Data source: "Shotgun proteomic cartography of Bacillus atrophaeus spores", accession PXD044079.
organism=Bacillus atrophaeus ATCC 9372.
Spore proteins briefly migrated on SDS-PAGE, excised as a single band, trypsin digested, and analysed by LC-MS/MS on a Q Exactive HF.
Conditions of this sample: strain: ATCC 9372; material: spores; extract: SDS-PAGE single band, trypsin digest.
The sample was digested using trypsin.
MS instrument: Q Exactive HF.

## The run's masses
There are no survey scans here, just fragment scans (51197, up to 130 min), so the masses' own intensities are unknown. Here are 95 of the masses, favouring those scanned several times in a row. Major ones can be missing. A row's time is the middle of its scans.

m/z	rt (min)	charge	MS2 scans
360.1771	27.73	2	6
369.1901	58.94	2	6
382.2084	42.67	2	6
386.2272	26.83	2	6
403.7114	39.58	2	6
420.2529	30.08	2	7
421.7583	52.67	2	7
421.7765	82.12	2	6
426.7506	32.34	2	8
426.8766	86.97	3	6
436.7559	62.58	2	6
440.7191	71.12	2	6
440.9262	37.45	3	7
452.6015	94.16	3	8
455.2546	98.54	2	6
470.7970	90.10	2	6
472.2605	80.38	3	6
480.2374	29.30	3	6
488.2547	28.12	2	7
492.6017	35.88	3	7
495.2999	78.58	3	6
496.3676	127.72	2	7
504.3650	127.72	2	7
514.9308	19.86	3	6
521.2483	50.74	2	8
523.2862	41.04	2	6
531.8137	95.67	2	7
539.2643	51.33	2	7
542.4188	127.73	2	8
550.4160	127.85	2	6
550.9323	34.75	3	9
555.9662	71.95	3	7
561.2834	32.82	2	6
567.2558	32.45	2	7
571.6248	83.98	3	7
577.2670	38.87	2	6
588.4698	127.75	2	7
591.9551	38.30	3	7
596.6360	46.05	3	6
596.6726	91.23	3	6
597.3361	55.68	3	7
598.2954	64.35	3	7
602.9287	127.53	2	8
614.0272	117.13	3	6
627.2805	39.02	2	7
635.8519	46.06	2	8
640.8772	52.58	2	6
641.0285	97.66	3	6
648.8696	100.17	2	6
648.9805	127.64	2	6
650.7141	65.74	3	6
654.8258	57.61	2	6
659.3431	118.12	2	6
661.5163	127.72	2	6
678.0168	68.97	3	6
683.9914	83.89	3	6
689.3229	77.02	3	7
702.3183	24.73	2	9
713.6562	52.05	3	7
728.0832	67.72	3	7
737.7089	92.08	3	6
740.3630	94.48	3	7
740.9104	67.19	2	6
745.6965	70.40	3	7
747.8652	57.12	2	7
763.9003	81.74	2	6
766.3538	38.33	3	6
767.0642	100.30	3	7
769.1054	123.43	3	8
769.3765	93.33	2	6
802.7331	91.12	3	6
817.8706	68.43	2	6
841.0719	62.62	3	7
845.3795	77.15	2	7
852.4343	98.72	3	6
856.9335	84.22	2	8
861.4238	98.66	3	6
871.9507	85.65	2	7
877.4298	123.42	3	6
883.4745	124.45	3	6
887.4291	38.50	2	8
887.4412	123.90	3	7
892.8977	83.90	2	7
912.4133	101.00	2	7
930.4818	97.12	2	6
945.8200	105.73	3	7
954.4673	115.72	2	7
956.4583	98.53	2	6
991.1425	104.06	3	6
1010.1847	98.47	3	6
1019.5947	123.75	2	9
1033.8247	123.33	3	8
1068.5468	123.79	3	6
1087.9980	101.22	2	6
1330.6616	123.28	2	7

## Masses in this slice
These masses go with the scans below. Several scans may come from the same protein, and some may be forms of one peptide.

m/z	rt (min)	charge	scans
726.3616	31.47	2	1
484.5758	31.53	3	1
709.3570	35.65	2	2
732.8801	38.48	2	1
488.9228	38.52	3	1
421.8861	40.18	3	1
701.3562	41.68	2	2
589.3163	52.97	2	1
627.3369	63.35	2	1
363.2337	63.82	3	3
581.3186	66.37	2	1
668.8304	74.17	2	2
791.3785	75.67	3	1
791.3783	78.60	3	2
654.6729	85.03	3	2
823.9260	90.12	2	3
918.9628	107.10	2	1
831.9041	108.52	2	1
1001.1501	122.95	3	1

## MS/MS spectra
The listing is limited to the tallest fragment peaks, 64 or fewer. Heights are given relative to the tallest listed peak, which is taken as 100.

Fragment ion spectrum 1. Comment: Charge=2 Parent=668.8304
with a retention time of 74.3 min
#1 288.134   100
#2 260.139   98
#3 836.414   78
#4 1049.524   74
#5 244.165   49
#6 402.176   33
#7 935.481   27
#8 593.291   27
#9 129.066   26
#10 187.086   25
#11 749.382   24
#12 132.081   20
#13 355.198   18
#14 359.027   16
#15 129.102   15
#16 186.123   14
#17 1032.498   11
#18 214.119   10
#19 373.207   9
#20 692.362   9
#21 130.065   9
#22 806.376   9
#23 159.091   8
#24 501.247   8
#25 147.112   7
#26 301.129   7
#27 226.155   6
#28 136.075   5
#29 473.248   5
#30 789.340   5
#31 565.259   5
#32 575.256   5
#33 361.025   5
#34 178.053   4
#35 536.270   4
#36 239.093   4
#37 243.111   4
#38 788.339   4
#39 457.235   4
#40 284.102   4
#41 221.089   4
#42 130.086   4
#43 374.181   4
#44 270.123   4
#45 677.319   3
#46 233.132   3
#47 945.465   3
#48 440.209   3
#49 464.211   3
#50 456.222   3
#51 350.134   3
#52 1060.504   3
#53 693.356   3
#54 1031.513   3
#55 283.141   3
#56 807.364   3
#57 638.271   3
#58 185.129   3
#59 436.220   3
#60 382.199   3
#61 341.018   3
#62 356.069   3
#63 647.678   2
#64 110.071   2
Ions assigned: 147.112 -> y1; 244.165 -> y2; 373.207 -> y3; 536.270 -> y4; 593.291 -> y5; 692.362 -> y6; 749.382 -> y7; 836.414 -> y8; 935.481 -> y9; 1049.524 -> y10; 288.134 -> b2; 402.176 -> b3; 501.247 -> b4; 129.102 -> y1-H2O; 130.086 -> y1-NH3; 226.155 -> y2-H2O; 355.198 -> y3-H2O; 1031.513 -> y10-H2O; 1032.498 -> y10-NH3; 270.123 -> b2-H2O; 260.139 -> a2; 374.181 -> a3; 473.248 -> a4; 186.123 -> int NV-CO; 214.119 -> int NV; 301.129 -> int WN; 350.134 -> int GYE; 136.075 -> immonium Y; 159.091 -> immonium W
Interpretation: TWNVSGVGYEPK [99%]
Source protein: P-type calcium transport ATPase (BATR1942_05620, A0ABN3ZBE9)

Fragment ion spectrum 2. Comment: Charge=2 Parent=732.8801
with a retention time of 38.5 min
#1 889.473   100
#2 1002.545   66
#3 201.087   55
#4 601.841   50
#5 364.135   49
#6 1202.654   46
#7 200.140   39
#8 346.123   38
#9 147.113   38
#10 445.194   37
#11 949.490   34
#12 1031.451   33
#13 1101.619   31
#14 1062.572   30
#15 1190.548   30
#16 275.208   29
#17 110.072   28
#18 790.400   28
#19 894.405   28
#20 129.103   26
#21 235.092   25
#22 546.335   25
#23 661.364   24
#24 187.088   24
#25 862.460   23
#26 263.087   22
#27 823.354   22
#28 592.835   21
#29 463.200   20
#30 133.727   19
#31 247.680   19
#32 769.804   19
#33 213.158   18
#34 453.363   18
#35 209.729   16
Ions assigned: 147.113 -> y1; 275.208 -> y2; 546.335 -> y4; 661.364 -> y5; 790.400 -> y6; 889.473 -> y7; 1002.545 -> y8; 1101.619 -> y9; 1202.654 -> y10; 601.841 -> y10²⁺; 263.087 -> b2; 364.135 -> b3; 463.200 -> b4; 1190.548 -> b10; 129.103 -> y1-H2O; 592.835 -> y10-H2O²⁺; 346.123 -> b3-H2O; 445.194 -> b4-H2O; 235.092 -> a2; 213.158 -> int VI
Interpretation: MMTVIVEDRDKK [99%]
Source protein: P-type calcium transport ATPase (BATR1942_05620, A0ABN3ZBE9)

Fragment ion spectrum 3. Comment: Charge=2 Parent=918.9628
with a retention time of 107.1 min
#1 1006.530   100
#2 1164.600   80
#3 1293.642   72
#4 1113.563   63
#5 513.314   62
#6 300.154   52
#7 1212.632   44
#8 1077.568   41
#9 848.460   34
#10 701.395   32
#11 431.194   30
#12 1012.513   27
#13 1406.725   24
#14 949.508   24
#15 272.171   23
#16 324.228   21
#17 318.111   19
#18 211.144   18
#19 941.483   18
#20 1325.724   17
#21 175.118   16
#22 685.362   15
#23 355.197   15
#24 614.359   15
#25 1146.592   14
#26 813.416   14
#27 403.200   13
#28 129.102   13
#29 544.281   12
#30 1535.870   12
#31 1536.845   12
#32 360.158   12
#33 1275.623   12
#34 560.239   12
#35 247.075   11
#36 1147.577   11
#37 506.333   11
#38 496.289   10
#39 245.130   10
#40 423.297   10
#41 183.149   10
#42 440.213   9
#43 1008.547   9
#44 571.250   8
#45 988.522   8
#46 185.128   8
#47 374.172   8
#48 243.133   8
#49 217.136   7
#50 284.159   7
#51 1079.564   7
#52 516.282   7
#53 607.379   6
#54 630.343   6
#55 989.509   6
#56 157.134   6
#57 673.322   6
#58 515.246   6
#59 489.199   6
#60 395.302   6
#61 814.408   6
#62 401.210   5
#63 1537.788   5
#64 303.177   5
Ions assigned: 175.118 -> y1; 303.177 -> y2; 513.314 -> y4; 614.359 -> y5; 701.395 -> y6; 848.460 -> y7; 949.508 -> y8; 1006.530 -> y9; 1077.568 -> y10; 1164.600 -> y11; 1293.642 -> y12; 1406.725 -> y13; 185.128 -> b2; 300.154 -> b3; 431.194 -> b4; 544.281 -> b5; 673.322 -> b6; 496.289 -> y4-NH3; 988.522 -> y9-H2O; 989.509 -> y9-NH3; 1146.592 -> y11-H2O; 1147.577 -> y11-NH3; 1275.623 -> y12-H2O; 157.134 -> a2; 403.200 -> a4; 516.282 -> a5; 183.149 -> int PL-CO; 211.144 -> int PL; 217.136 -> int ML-CO; 243.133 -> int LE; 245.130 -> int ML; 247.075 -> int DM; 318.111 -> int ADM; 360.158 -> int DML; 374.172 -> int MLE; 489.199 -> int DMLE
Interpretation: IADMLESAGTFSTPLQR [99%]
Source protein: P-type calcium transport ATPase (BATR1942_05620, A0ABN3ZBE9)
Probably co-isolated: TSLPLLVTAQQGLNEPR [z=2] - 272.171 -> y2; 685.362 -> y6; 813.416 -> y7; 941.483 -> y8; 1012.513 -> y9; 1113.563 -> y10; 1212.632 -> y11

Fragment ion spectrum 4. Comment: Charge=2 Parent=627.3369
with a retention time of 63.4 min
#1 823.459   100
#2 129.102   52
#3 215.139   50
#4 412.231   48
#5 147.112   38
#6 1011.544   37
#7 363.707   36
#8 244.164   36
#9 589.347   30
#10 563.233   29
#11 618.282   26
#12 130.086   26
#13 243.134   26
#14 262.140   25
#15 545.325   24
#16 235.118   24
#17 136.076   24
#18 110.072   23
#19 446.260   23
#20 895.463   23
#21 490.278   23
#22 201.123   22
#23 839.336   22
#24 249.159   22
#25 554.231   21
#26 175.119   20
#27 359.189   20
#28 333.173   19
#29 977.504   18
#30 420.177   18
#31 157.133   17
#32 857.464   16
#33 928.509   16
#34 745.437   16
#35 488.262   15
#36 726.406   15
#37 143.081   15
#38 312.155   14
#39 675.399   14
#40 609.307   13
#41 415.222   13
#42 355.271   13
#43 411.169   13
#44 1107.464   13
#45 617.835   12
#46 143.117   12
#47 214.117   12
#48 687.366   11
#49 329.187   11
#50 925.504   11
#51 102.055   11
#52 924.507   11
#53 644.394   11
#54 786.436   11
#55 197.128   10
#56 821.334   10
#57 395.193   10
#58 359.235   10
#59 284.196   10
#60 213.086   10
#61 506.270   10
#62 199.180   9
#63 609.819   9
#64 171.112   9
Ions assigned: 175.119 -> y1; 359.235 -> y3; 490.278 -> y4; 589.347 -> y5; 726.406 -> y6; 363.707 -> y6²⁺; 823.459 -> y7; 412.231 -> y7²⁺; 924.507 -> y8; 1011.544 -> y9; 506.270 -> y9²⁺; 243.134 -> b2; 312.155 -> b3-H2O; 102.055 -> a1; 215.139 -> a2; 110.072 -> immonium H; 925.504 -> y8+i
Interpretation: ELSTPHVMALR [99%]
Source protein: P-type calcium transport ATPase (BATR1942_05620, A0ABN3ZBE9)
Probably co-isolated: IGDHLKGIGDQTVVIADK [z=3] - 147.112 -> y1; 171.112 -> b2; 262.140 -> y2; 333.173 -> y3; 446.260 -> y4; 545.325 -> y5; 644.394 -> y6

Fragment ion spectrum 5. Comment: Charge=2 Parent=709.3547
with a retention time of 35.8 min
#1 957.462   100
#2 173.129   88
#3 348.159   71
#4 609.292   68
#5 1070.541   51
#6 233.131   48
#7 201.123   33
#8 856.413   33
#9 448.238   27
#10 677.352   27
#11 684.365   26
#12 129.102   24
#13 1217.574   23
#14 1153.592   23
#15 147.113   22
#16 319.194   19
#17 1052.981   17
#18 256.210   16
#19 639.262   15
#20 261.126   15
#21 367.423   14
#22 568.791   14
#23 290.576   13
Ions assigned: 147.113 -> y1; 319.194 -> y3; 448.238 -> y4; 684.365 -> y6; 856.413 -> y8; 957.462 -> y9; 1070.541 -> y10; 1217.574 -> y11; 609.292 -> y11²⁺; 201.123 -> b2; 348.159 -> b3; 129.102 -> y1-H2O; 173.129 -> a2; 677.352 -> precursor-CH4SO²⁺; 233.131 -> int M[Oxidation]I-CO; 261.126 -> int M[Oxidation]I
Interpretation: TVM[Oxidation]ITGDHVETAK [99%]
Source protein: P-type calcium transport ATPase (BATR1942_05620, A0ABN3ZBE9)

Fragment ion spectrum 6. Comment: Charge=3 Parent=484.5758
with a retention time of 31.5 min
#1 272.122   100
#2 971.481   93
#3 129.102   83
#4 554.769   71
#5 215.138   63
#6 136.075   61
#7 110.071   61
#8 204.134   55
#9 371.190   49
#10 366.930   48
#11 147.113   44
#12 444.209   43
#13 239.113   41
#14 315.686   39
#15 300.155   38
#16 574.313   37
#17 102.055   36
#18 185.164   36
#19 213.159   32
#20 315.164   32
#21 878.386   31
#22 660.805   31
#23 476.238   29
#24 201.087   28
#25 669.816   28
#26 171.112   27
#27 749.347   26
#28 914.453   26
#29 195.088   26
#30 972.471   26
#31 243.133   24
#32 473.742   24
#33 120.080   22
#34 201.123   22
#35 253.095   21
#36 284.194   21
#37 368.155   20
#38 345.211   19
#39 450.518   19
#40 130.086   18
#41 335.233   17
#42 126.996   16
Ions assigned: 147.113 -> y1; 204.134 -> y2; 574.313 -> y5; 914.453 -> y8; 971.481 -> y9; 554.769 -> y10²⁺; 669.816 -> y12²⁺; 243.133 -> b2; 749.347 -> b7; 878.386 -> b8; 129.102 -> y1-H2O; 130.086 -> y1-NH3; 315.164 -> y3-H2O; 444.209 -> y4-NH3; 660.805 -> y12-H2O²⁺; 215.138 -> a2; 195.088 -> int HG; 239.113 -> int TH; 368.155 -> int ETH; 371.190 -> int ELQ; 102.055 -> immonium E; 110.071 -> immonium H
Interpretation: LETHGPNELQEGK [99%]
Source protein: P-type calcium transport ATPase (BATR1942_05620, A0ABN3ZBE9)

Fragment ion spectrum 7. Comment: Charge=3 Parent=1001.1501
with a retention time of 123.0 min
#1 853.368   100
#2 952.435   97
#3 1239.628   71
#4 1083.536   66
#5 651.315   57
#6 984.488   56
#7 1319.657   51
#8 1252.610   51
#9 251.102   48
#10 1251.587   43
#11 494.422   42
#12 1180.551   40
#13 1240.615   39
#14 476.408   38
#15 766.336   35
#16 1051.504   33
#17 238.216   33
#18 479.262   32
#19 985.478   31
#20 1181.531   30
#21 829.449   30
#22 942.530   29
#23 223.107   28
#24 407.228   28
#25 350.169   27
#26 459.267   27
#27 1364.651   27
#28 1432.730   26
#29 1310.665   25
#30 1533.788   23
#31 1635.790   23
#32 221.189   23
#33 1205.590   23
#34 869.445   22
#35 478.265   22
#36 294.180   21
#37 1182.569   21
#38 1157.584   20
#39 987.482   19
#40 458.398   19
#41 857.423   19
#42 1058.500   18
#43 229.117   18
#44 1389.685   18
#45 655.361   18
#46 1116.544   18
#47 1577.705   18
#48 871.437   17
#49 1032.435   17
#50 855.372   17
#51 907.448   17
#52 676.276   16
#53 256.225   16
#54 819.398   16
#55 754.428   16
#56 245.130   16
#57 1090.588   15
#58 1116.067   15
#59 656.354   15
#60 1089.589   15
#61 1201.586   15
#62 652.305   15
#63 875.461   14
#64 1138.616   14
Ions assigned: 655.361 -> y5; 754.428 -> y6; 869.445 -> y7; 984.488 -> y8; 1083.536 -> y9; 1239.628 -> y11; 1310.665 -> y12; 245.130 -> b2; 676.276 -> b6; 1032.435 -> b9; 1577.705 -> b14
Interpretation: IMDGQMLNELSSEELAGVVDDVYVFAR picked at isotope +1 [90%]
Source protein: P-type calcium transport ATPase (BATR1942_05620, A0ABN3ZBE9)

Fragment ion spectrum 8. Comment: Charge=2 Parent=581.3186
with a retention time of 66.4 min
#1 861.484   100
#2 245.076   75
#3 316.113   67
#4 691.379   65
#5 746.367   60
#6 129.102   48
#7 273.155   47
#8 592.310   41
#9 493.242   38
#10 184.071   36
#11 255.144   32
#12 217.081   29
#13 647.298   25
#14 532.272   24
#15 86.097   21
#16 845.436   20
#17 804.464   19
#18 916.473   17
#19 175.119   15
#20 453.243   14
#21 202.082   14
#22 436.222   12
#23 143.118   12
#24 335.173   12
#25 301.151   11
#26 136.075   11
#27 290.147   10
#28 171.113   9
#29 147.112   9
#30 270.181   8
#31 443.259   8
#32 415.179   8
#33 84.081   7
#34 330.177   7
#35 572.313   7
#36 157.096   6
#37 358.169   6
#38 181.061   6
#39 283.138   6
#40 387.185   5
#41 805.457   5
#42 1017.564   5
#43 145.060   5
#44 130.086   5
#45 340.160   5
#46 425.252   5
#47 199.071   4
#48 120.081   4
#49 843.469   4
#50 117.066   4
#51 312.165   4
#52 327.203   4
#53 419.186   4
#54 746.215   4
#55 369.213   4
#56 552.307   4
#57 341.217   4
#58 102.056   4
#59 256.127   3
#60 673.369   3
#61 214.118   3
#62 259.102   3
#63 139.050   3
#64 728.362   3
Ions assigned: 147.112 -> y1; 335.173 -> y3; 436.222 -> y4; 493.242 -> y5; 592.310 -> y6; 691.379 -> y7; 804.464 -> y8; 861.484 -> y9; 1017.564 -> y11; 145.060 -> b2; 202.082 -> b3; 301.151 -> b4; 358.169 -> b5; 129.102 -> y1-H2O; 130.086 -> y1-NH3; 673.369 -> y7-H2O; 843.469 -> y9-H2O; 184.071 -> b3-H2O; 283.138 -> b4-H2O; 340.160 -> b5-H2O; 453.243 -> b6-H2O; 552.307 -> b7-H2O; 117.066 -> a2; 273.155 -> a4; 330.177 -> a5; 572.313 -> precursor-H2O²⁺; 143.118 -> int GI-CO; 157.096 -> int GV; 171.113 -> int GI; 214.118 -> int GVG; 270.181 -> int VGI; 327.203 -> int GVGI; 84.081 -> immonium K-NH3; 86.097 -> immonium L/I
Interpretation: GSGVGIVVGTGMK [99%]
Source protein: P-type calcium transport ATPase (BATR1942_05620, A0ABN3ZBE9)
Probably co-isolated: DEAVVDIEDR [z=2] - 175.119 -> y1; 245.076 -> b2; 290.147 -> y2; 316.113 -> b3; 415.179 -> b4; 419.186 -> y3; 532.272 -> y4; 647.298 -> y5; 746.367 -> y6; 845.436 -> y7; 916.473 -> y8

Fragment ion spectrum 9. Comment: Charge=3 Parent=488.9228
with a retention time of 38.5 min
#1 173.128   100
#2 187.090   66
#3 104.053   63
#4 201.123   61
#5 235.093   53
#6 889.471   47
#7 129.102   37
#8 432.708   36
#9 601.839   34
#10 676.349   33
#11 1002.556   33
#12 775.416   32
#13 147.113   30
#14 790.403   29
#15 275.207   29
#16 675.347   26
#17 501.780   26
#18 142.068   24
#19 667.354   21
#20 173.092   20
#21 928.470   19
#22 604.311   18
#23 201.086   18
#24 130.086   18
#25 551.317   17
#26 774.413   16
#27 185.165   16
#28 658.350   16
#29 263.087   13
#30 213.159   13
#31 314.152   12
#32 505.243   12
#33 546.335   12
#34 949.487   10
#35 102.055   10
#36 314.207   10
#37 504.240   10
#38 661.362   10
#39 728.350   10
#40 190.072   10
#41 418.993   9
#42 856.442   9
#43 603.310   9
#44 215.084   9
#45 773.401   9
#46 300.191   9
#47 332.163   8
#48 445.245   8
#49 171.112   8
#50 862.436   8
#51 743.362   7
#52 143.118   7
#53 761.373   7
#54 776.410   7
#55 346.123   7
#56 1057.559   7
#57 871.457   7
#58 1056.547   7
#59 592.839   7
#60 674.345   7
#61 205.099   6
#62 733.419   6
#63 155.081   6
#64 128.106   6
Same neutral mass as scan 2, in a different charge state and at about the same time. The peaks in common include that scan's y1, y2, y4, y5, y6, y7, y8 and y10²⁺.
Ions assigned: 147.113 -> y1; 275.207 -> y2; 546.335 -> y4; 661.362 -> y5; 790.403 -> y6; 889.471 -> y7; 1002.556 -> y8; 501.780 -> y8²⁺; 551.317 -> y9²⁺; 601.839 -> y10²⁺; 667.354 -> y11²⁺; 445.245 -> y11³⁺; 263.087 -> b2; 129.102 -> y1-H2O; 130.086 -> y1-NH3; 871.457 -> y7-H2O; 592.839 -> y10-H2O²⁺; 658.350 -> y11-H2O²⁺; 346.123 -> b3-H2O; 235.093 -> a2; 173.128 -> int TV-CO; 185.165 -> int VI-CO; 201.123 -> int TV; 213.159 -> int VI; 314.152 -> int MTV-H2O; 314.207 -> int TVI; 332.163 -> int MTV; 102.055 -> immonium E; 104.053 -> immonium M
Interpretation: MMTVIVEDRDKK [99%]
Source protein: P-type calcium transport ATPase (BATR1942_05620, A0ABN3ZBE9)

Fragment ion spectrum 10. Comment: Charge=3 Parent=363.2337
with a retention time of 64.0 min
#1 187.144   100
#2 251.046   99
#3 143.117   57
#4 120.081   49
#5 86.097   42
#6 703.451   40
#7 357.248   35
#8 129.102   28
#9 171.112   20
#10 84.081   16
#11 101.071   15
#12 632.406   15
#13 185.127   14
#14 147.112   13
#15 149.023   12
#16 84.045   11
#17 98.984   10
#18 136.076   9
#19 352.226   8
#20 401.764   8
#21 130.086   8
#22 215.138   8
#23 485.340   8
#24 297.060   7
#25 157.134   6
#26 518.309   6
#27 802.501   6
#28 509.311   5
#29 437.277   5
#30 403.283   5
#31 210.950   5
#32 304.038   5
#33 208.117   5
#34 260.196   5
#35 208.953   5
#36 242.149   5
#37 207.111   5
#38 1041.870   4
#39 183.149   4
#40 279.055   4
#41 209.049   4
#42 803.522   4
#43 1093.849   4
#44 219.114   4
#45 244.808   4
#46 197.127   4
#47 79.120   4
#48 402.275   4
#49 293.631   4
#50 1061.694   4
Ions assigned: 147.112 -> y1; 260.196 -> y2; 357.248 -> y3; 485.340 -> y4; 632.406 -> y5; 703.451 -> y6; 352.226 -> y6²⁺; 802.501 -> y7; 401.764 -> y7²⁺; 437.277 -> y8²⁺; 215.138 -> b2; 129.102 -> y1-H2O; 130.086 -> y1-NH3; 197.127 -> b2-H2O; 187.144 -> a2; 143.117 -> int AV-CO; 157.134 -> int IA-CO; 171.112 -> int AV; 185.127 -> int IA; 242.149 -> int AVA; 84.081 -> immonium K-NH3; 86.097 -> immonium L/I; 120.081 -> immonium F
Interpretation: TIAVAFKPLK [99%]
Source protein: P-type calcium transport ATPase (BATR1942_05620, A0ABN3ZBE9)

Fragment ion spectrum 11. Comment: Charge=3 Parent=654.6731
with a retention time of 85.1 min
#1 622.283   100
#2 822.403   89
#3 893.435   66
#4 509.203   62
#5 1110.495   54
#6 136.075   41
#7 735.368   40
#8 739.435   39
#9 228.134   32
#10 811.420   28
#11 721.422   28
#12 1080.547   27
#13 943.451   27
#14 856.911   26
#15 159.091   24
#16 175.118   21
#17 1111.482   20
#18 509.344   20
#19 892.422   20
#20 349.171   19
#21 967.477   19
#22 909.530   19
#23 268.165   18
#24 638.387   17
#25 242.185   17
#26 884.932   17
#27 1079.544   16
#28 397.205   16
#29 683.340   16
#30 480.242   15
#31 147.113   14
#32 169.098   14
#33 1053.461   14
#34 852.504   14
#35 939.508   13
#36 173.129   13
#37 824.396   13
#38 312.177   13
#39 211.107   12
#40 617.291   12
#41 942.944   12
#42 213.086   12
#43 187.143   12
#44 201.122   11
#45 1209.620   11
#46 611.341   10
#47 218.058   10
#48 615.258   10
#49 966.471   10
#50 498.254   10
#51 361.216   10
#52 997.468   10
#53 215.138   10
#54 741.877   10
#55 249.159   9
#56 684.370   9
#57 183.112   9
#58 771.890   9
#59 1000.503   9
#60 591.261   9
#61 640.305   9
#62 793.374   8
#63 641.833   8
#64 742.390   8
Ions assigned: 147.113 -> y1; 349.171 -> y3; 509.203 -> y4; 622.283 -> y5; 735.368 -> y6; 822.403 -> y7; 893.435 -> y8; 1053.461 -> y9; 1110.495 -> y10; 242.185 -> b2; 509.344 -> b5; 638.387 -> b6; 739.435 -> b7; 852.504 -> b8; 909.530 -> b9; 721.422 -> b7-H2O; 361.216 -> b7-H2O²⁺; 1209.620 -> b12-H2O; 169.098 -> int PA; 173.129 -> int SI-CO; 183.112 -> int SI-H2O; 187.143 -> int TL-CO; 201.122 -> int SI; 215.138 -> int TL; 218.058 -> int GC[Carbamidomethyl]; 268.165 -> int PAV; 397.205 -> int PAVE; 498.254 -> int PAVET; 611.341 -> int PAVETL
Interpretation: KLPAVETLGC[Carbamidomethyl]ASIIC[Carbamidomethyl]SDK [99%]
Source protein: P-type calcium transport ATPase (BATR1942_05620, A0ABN3ZBE9)

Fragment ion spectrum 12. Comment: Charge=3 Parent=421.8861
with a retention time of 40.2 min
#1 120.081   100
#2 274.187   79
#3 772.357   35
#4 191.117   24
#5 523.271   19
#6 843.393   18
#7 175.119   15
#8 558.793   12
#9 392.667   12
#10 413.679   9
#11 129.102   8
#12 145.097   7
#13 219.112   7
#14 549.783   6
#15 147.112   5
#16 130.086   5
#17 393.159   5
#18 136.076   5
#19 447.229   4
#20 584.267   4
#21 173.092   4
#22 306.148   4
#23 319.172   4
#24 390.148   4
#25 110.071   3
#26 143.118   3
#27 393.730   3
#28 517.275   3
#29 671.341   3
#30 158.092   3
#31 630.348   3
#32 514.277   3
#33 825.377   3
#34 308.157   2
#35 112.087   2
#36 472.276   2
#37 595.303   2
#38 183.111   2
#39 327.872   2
Ions assigned: 175.119 -> y1; 274.187 -> y2; 517.275 -> y5; 630.348 -> y6; 393.730 -> y7²⁺; 523.271 -> y10²⁺; 558.793 -> y11²⁺; 219.112 -> b2; 306.148 -> b3; 158.092 -> y1-NH3; 514.277 -> y10-H2O²⁺; 549.783 -> y11-H2O²⁺; 191.117 -> a2; 112.087 -> immonium R-NH3; 120.081 -> immonium F
Interpretation: FASGDRIGADVR [99%]
Source protein: P-type calcium transport ATPase (BATR1942_05620, A0ABN3ZBE9)

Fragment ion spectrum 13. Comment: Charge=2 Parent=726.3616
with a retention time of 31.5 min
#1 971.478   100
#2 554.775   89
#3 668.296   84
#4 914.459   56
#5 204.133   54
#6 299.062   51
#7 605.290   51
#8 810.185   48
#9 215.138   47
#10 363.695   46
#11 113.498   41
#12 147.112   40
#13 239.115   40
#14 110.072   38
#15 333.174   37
The same neutral mass as scan 6, at another charge and at about the same time. Shared peaks include that scan's y1, y2, y8, y9 and y10²⁺.
Ions assigned: 147.112 -> y1; 204.133 -> y2; 333.174 -> y3; 914.459 -> y8; 971.478 -> y9; 554.775 -> y10²⁺; 605.290 -> y11²⁺; 215.138 -> a2; 239.115 -> int TH; 110.072 -> immonium H
Interpretation: LETHGPNELQEGK [99%]
Source protein: P-type calcium transport ATPase (BATR1942_05620, A0ABN3ZBE9)

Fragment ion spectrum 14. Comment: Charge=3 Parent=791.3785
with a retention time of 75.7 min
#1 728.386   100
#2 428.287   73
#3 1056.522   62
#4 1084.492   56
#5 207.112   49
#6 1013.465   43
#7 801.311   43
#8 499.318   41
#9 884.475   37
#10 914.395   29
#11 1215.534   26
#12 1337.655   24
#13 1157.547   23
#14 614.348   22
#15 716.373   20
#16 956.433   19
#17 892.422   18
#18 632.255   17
Ions assigned: 428.287 -> y4; 499.318 -> y5; 614.348 -> y6; 728.386 -> y7; 884.475 -> y9; 1056.522 -> y11; 1157.547 -> y12; 801.311 -> b7; 914.395 -> b8; 1013.465 -> b9; 1084.492 -> b10; 1215.534 -> b11; 207.112 -> a2
Interpretation: AYQEN[Deamidated]GHIVAMTGDGVNDAPAIK [95%]; AYQ[Deamidated]ENGHIVAMTGDGVNDAPAIK [5%]
Source protein: P-type calcium transport ATPase (BATR1942_05620, A0ABN3ZBE9)

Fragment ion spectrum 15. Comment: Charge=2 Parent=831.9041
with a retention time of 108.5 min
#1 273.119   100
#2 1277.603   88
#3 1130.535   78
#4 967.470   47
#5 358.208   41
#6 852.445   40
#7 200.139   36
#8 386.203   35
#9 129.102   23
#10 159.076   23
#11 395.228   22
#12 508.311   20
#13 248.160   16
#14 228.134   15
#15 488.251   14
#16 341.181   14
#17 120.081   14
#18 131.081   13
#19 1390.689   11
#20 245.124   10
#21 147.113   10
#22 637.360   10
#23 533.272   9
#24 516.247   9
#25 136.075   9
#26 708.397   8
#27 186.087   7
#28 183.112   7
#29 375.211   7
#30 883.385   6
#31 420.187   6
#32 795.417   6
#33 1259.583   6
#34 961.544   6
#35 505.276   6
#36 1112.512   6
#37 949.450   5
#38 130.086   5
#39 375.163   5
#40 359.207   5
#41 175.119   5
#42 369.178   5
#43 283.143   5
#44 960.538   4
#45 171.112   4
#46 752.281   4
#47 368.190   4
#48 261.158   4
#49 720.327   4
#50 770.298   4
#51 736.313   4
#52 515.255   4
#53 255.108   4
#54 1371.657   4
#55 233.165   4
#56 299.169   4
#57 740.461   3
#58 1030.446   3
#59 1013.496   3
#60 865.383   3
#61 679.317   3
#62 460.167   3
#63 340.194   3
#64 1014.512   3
Ions assigned: 147.113 -> y1; 248.160 -> y2; 395.228 -> y3; 508.311 -> y4; 637.360 -> y5; 708.397 -> y6; 795.417 -> y7; 852.445 -> y8; 967.470 -> y9; 1130.535 -> y10; 1277.603 -> y11; 1390.689 -> y12; 159.076 -> b2; 273.119 -> b3; 386.203 -> b4; 533.272 -> b5; 129.102 -> y1-H2O; 130.086 -> y1-NH3; 1259.583 -> y11-H2O; 255.108 -> b3-H2O; 368.190 -> b4-H2O; 369.178 -> b4-NH3; 515.255 -> b5-H2O; 516.247 -> b5-NH3; 131.081 -> a2; 245.124 -> a3; 358.208 -> a4; 505.276 -> a5; 186.087 -> int AN; 200.139 -> int NI-CO; 228.134 -> int NI; 233.165 -> int IF-CO; 261.158 -> int IF; 299.169 -> int ANI; 120.081 -> immonium F; 136.075 -> immonium Y
Interpretation: SANIFYDGSAELFTK [99%]
Source protein: P-type calcium transport ATPase (BATR1942_05620, A0ABN3ZBE9)

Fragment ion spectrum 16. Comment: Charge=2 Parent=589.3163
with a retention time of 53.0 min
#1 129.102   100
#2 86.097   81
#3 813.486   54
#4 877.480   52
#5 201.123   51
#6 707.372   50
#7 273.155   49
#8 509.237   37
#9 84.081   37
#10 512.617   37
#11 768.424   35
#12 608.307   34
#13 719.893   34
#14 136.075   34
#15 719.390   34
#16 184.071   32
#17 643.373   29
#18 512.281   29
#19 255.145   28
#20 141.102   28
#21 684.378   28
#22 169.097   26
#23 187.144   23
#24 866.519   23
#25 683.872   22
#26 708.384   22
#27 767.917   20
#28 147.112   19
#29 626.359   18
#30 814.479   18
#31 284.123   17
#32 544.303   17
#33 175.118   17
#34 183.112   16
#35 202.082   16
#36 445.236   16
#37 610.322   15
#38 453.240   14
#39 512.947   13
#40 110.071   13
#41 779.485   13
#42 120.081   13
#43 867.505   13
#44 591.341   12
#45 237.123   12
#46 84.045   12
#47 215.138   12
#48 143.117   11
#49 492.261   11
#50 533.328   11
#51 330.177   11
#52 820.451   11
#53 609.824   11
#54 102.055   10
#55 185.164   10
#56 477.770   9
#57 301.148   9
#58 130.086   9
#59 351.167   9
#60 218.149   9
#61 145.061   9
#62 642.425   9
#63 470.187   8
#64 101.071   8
Compared with scan 8, the neutral mass is about 16.00 Da heavier. Recurring here: scan 8's b2, b3, b4 and y1. Moved by the same mass: that scan's y3 to 351.167, y5 to 509.237, y6 to 608.307, y7 to 707.372, y8 to 820.451.
Ions assigned: 147.112 -> y1; 351.167 -> y3; 509.237 -> y5; 608.307 -> y6; 707.372 -> y7; 820.451 -> y8; 877.480 -> y9; 145.061 -> b2; 202.082 -> b3; 301.148 -> b4; 129.102 -> y1-H2O; 130.086 -> y1-NH3; 445.236 -> y5-CH4SO; 544.303 -> y6-CH4SO; 643.373 -> y7-CH4SO; 184.071 -> b3-H2O; 453.240 -> b6-H2O; 273.155 -> a4; 84.081 -> immonium K-NH3; 86.097 -> immonium L/I
Interpretation: GSGVGIVVGTGM[Oxidation]K [99%]
Source protein: P-type calcium transport ATPase (BATR1942_05620, A0ABN3ZBE9)

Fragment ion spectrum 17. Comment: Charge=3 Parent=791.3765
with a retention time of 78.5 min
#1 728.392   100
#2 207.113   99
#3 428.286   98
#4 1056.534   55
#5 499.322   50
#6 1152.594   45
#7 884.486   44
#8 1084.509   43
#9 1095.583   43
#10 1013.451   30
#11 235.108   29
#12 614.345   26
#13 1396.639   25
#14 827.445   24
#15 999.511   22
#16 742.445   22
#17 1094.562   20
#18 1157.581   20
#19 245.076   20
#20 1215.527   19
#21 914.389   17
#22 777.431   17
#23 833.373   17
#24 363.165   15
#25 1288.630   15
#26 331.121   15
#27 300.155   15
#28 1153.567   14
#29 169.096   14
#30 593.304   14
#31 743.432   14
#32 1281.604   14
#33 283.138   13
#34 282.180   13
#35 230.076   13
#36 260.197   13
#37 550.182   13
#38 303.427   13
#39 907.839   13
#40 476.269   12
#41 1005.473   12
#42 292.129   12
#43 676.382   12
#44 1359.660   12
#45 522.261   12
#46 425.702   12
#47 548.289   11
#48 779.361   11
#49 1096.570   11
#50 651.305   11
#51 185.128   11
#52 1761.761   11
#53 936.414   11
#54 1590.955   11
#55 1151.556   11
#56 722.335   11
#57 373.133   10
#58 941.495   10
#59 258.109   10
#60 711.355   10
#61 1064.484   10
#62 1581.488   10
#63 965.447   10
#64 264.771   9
The same precursor as scan 14, but 3 min later. Shared peaks include that scan's b10, b11, y4, y5, y6, y7, y9 and y11.
Ions assigned: 260.197 -> y2; 428.286 -> y4; 499.322 -> y5; 614.345 -> y6; 728.392 -> y7; 884.486 -> y9; 999.511 -> y10; 1056.534 -> y11; 1157.581 -> y12; 1288.630 -> y13; 1359.660 -> y14; 1005.473 -> y20²⁺; 235.108 -> b2; 363.165 -> b3; 914.389 -> b8; 1013.451 -> b9; 1084.509 -> b10; 1215.527 -> b11; 711.355 -> y7-NH3; 207.113 -> a2; 169.096 -> int AP; 185.128 -> int AI; 230.076 -> int ND; 245.076 -> int EN[Deamidated]; 258.109 -> int QE; 282.180 -> int PAI; 292.129 -> int YQ; 373.133 -> int QEN[Deamidated]
Interpretation: AYQEN[Deamidated]GHIVAMTGDGVNDAPAIK [95%]
Source protein: P-type calcium transport ATPase (BATR1942_05620, A0ABN3ZBE9)

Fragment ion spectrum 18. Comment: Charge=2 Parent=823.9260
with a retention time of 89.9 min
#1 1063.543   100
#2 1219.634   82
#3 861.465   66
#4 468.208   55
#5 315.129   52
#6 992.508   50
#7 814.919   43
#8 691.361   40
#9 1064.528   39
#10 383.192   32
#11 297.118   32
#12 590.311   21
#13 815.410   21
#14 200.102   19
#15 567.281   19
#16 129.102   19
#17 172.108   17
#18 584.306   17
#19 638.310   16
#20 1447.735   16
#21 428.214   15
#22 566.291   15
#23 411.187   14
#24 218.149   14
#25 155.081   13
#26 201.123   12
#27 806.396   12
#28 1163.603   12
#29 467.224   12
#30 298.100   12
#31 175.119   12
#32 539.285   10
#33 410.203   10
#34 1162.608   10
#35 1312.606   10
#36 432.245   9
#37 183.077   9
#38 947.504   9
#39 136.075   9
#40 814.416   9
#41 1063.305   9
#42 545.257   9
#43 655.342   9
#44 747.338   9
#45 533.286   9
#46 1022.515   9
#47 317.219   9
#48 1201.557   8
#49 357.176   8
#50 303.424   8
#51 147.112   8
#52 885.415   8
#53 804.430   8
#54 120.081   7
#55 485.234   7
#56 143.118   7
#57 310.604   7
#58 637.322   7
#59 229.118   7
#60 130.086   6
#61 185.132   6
Ions assigned: 147.112 -> y1; 218.149 -> y2; 317.219 -> y3; 432.245 -> y4; 533.286 -> y5; 590.311 -> y6; 691.361 -> y7; 861.465 -> y9; 992.508 -> y10; 1063.543 -> y11; 1162.608 -> y12; 1219.634 -> y13; 1447.735 -> y15; 200.102 -> b2; 315.129 -> b3; 428.214 -> b4; 485.234 -> b5; 584.306 -> b6; 655.342 -> b7; 129.102 -> y1-H2O; 130.086 -> y1-NH3; 201.123 -> y2-NH3; 183.077 -> b2-NH3; 297.118 -> b3-H2O; 298.100 -> b3-NH3; 410.203 -> b4-H2O; 411.187 -> b4-NH3; 467.224 -> b5-H2O; 468.208 -> b5-NH3; 566.291 -> b6-H2O; 567.281 -> b6-NH3; 637.322 -> b7-H2O; 638.310 -> b7-NH3; 1312.606 -> b14-H2O; 172.108 -> a2; 814.919 -> precursor-H2O²⁺; 815.410 -> precursor-NH3²⁺; 229.118 -> int DI; 357.176 -> int ADIG; 1163.603 -> y12+i
Interpretation: QADIGVAMGITGTDVAK [99%]
Source protein: P-type calcium transport ATPase (BATR1942_05620, A0ABN3ZBE9)

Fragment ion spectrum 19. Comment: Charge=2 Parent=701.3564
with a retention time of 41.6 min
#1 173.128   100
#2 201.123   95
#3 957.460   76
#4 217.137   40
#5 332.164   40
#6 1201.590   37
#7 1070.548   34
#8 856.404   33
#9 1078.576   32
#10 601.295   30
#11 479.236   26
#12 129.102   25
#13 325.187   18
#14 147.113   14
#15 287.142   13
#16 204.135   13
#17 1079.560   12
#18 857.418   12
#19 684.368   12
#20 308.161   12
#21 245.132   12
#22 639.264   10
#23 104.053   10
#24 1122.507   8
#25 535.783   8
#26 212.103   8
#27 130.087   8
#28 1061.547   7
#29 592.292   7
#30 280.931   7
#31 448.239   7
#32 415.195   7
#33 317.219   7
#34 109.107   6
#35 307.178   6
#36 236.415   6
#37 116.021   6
Against scan 5, this peptide measures about 16.00 Da lighter. The peaks in common include that scan's b2, y1, y4, y6, y9 and y10. Shifted by that mass, divided by the ion's charge: that scan's b3 to 332.164, y11 to 1201.590, y11²⁺ to 601.295.
Ions assigned: 147.113 -> y1; 448.239 -> y4; 684.368 -> y6; 957.460 -> y9; 479.236 -> y9²⁺; 1070.548 -> y10; 535.783 -> y10²⁺; 1201.590 -> y11; 601.295 -> y11²⁺; 201.123 -> b2; 332.164 -> b3; 129.102 -> y1-H2O; 130.087 -> y1-NH3; 592.292 -> y11-H2O²⁺; 173.128 -> a2; 217.137 -> int MI-CO; 245.132 -> int MI; 104.053 -> immonium M
Interpretation: TVMITGDHVETAK [99%]
Source protein: P-type calcium transport ATPase (BATR1942_05620, A0ABN3ZBE9)

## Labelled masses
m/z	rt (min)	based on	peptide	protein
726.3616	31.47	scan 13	LETHGPNELQEGK	P-type calcium transport ATPase (A0ABN3ZBE9)
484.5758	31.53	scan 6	LETHGPNELQEGK	P-type calcium transport ATPase (A0ABN3ZBE9)
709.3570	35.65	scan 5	TVM[Oxidation]ITGDHVETAK	P-type calcium transport ATPase (A0ABN3ZBE9)
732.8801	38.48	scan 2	MMTVIVEDRDKK	P-type calcium transport ATPase (A0ABN3ZBE9)
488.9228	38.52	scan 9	MMTVIVEDRDKK	P-type calcium transport ATPase (A0ABN3ZBE9)
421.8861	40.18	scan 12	FASGDRIGADVR	P-type calcium transport ATPase (A0ABN3ZBE9)
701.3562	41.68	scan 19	TVMITGDHVETAK	P-type calcium transport ATPase (A0ABN3ZBE9)
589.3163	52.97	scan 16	GSGVGIVVGTGM[Oxidation]K	P-type calcium transport ATPase (A0ABN3ZBE9)
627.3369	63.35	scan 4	ELSTPHVMALR	P-type calcium transport ATPase (A0ABN3ZBE9)
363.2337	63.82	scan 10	TIAVAFKPLK	P-type calcium transport ATPase (A0ABN3ZBE9)
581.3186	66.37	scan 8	GSGVGIVVGTGMK	P-type calcium transport ATPase (A0ABN3ZBE9)
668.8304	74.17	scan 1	TWNVSGVGYEPK	P-type calcium transport ATPase (A0ABN3ZBE9)
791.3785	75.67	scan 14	AYQEN[Deamidated]GHIVAMTGDGVNDAPAIK (site uncertain)	P-type calcium transport ATPase (A0ABN3ZBE9)
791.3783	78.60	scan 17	AYQEN[Deamidated]GHIVAMTGDGVNDAPAIK	P-type calcium transport ATPase (A0ABN3ZBE9)
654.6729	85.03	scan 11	KLPAVETLGC[Carbamidomethyl]ASIIC[Carbamidomethyl]SDK	P-type calcium transport ATPase (A0ABN3ZBE9)
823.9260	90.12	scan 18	QADIGVAMGITGTDVAK	P-type calcium transport ATPase (A0ABN3ZBE9)
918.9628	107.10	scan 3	IADMLESAGTFSTPLQR	P-type calcium transport ATPase (A0ABN3ZBE9)
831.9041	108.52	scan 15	SANIFYDGSAELFTK	P-type calcium transport ATPase (A0ABN3ZBE9)
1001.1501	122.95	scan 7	IMDGQMLNELSSEELAGVVDDVYVFAR picked at isotope +1	P-type calcium transport ATPase (A0ABN3ZBE9)

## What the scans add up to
- Scans 1, 2, 3, 4, 5, 6, 7, 8, 9, 10, 11, 12, 13, 14, 15, 16, 17, 18 and 19: 14 peptides of P-type calcium transport ATPase (BATR1942_05620, A0ABN3ZBE9). These scans cover residues 32-44, 110-120, 140-151, 202-214, 220-236, 310-327, 347-358, 441-452, 468-482, 502-511, 555-567, 582-608 and 620-659 of its 890 residues.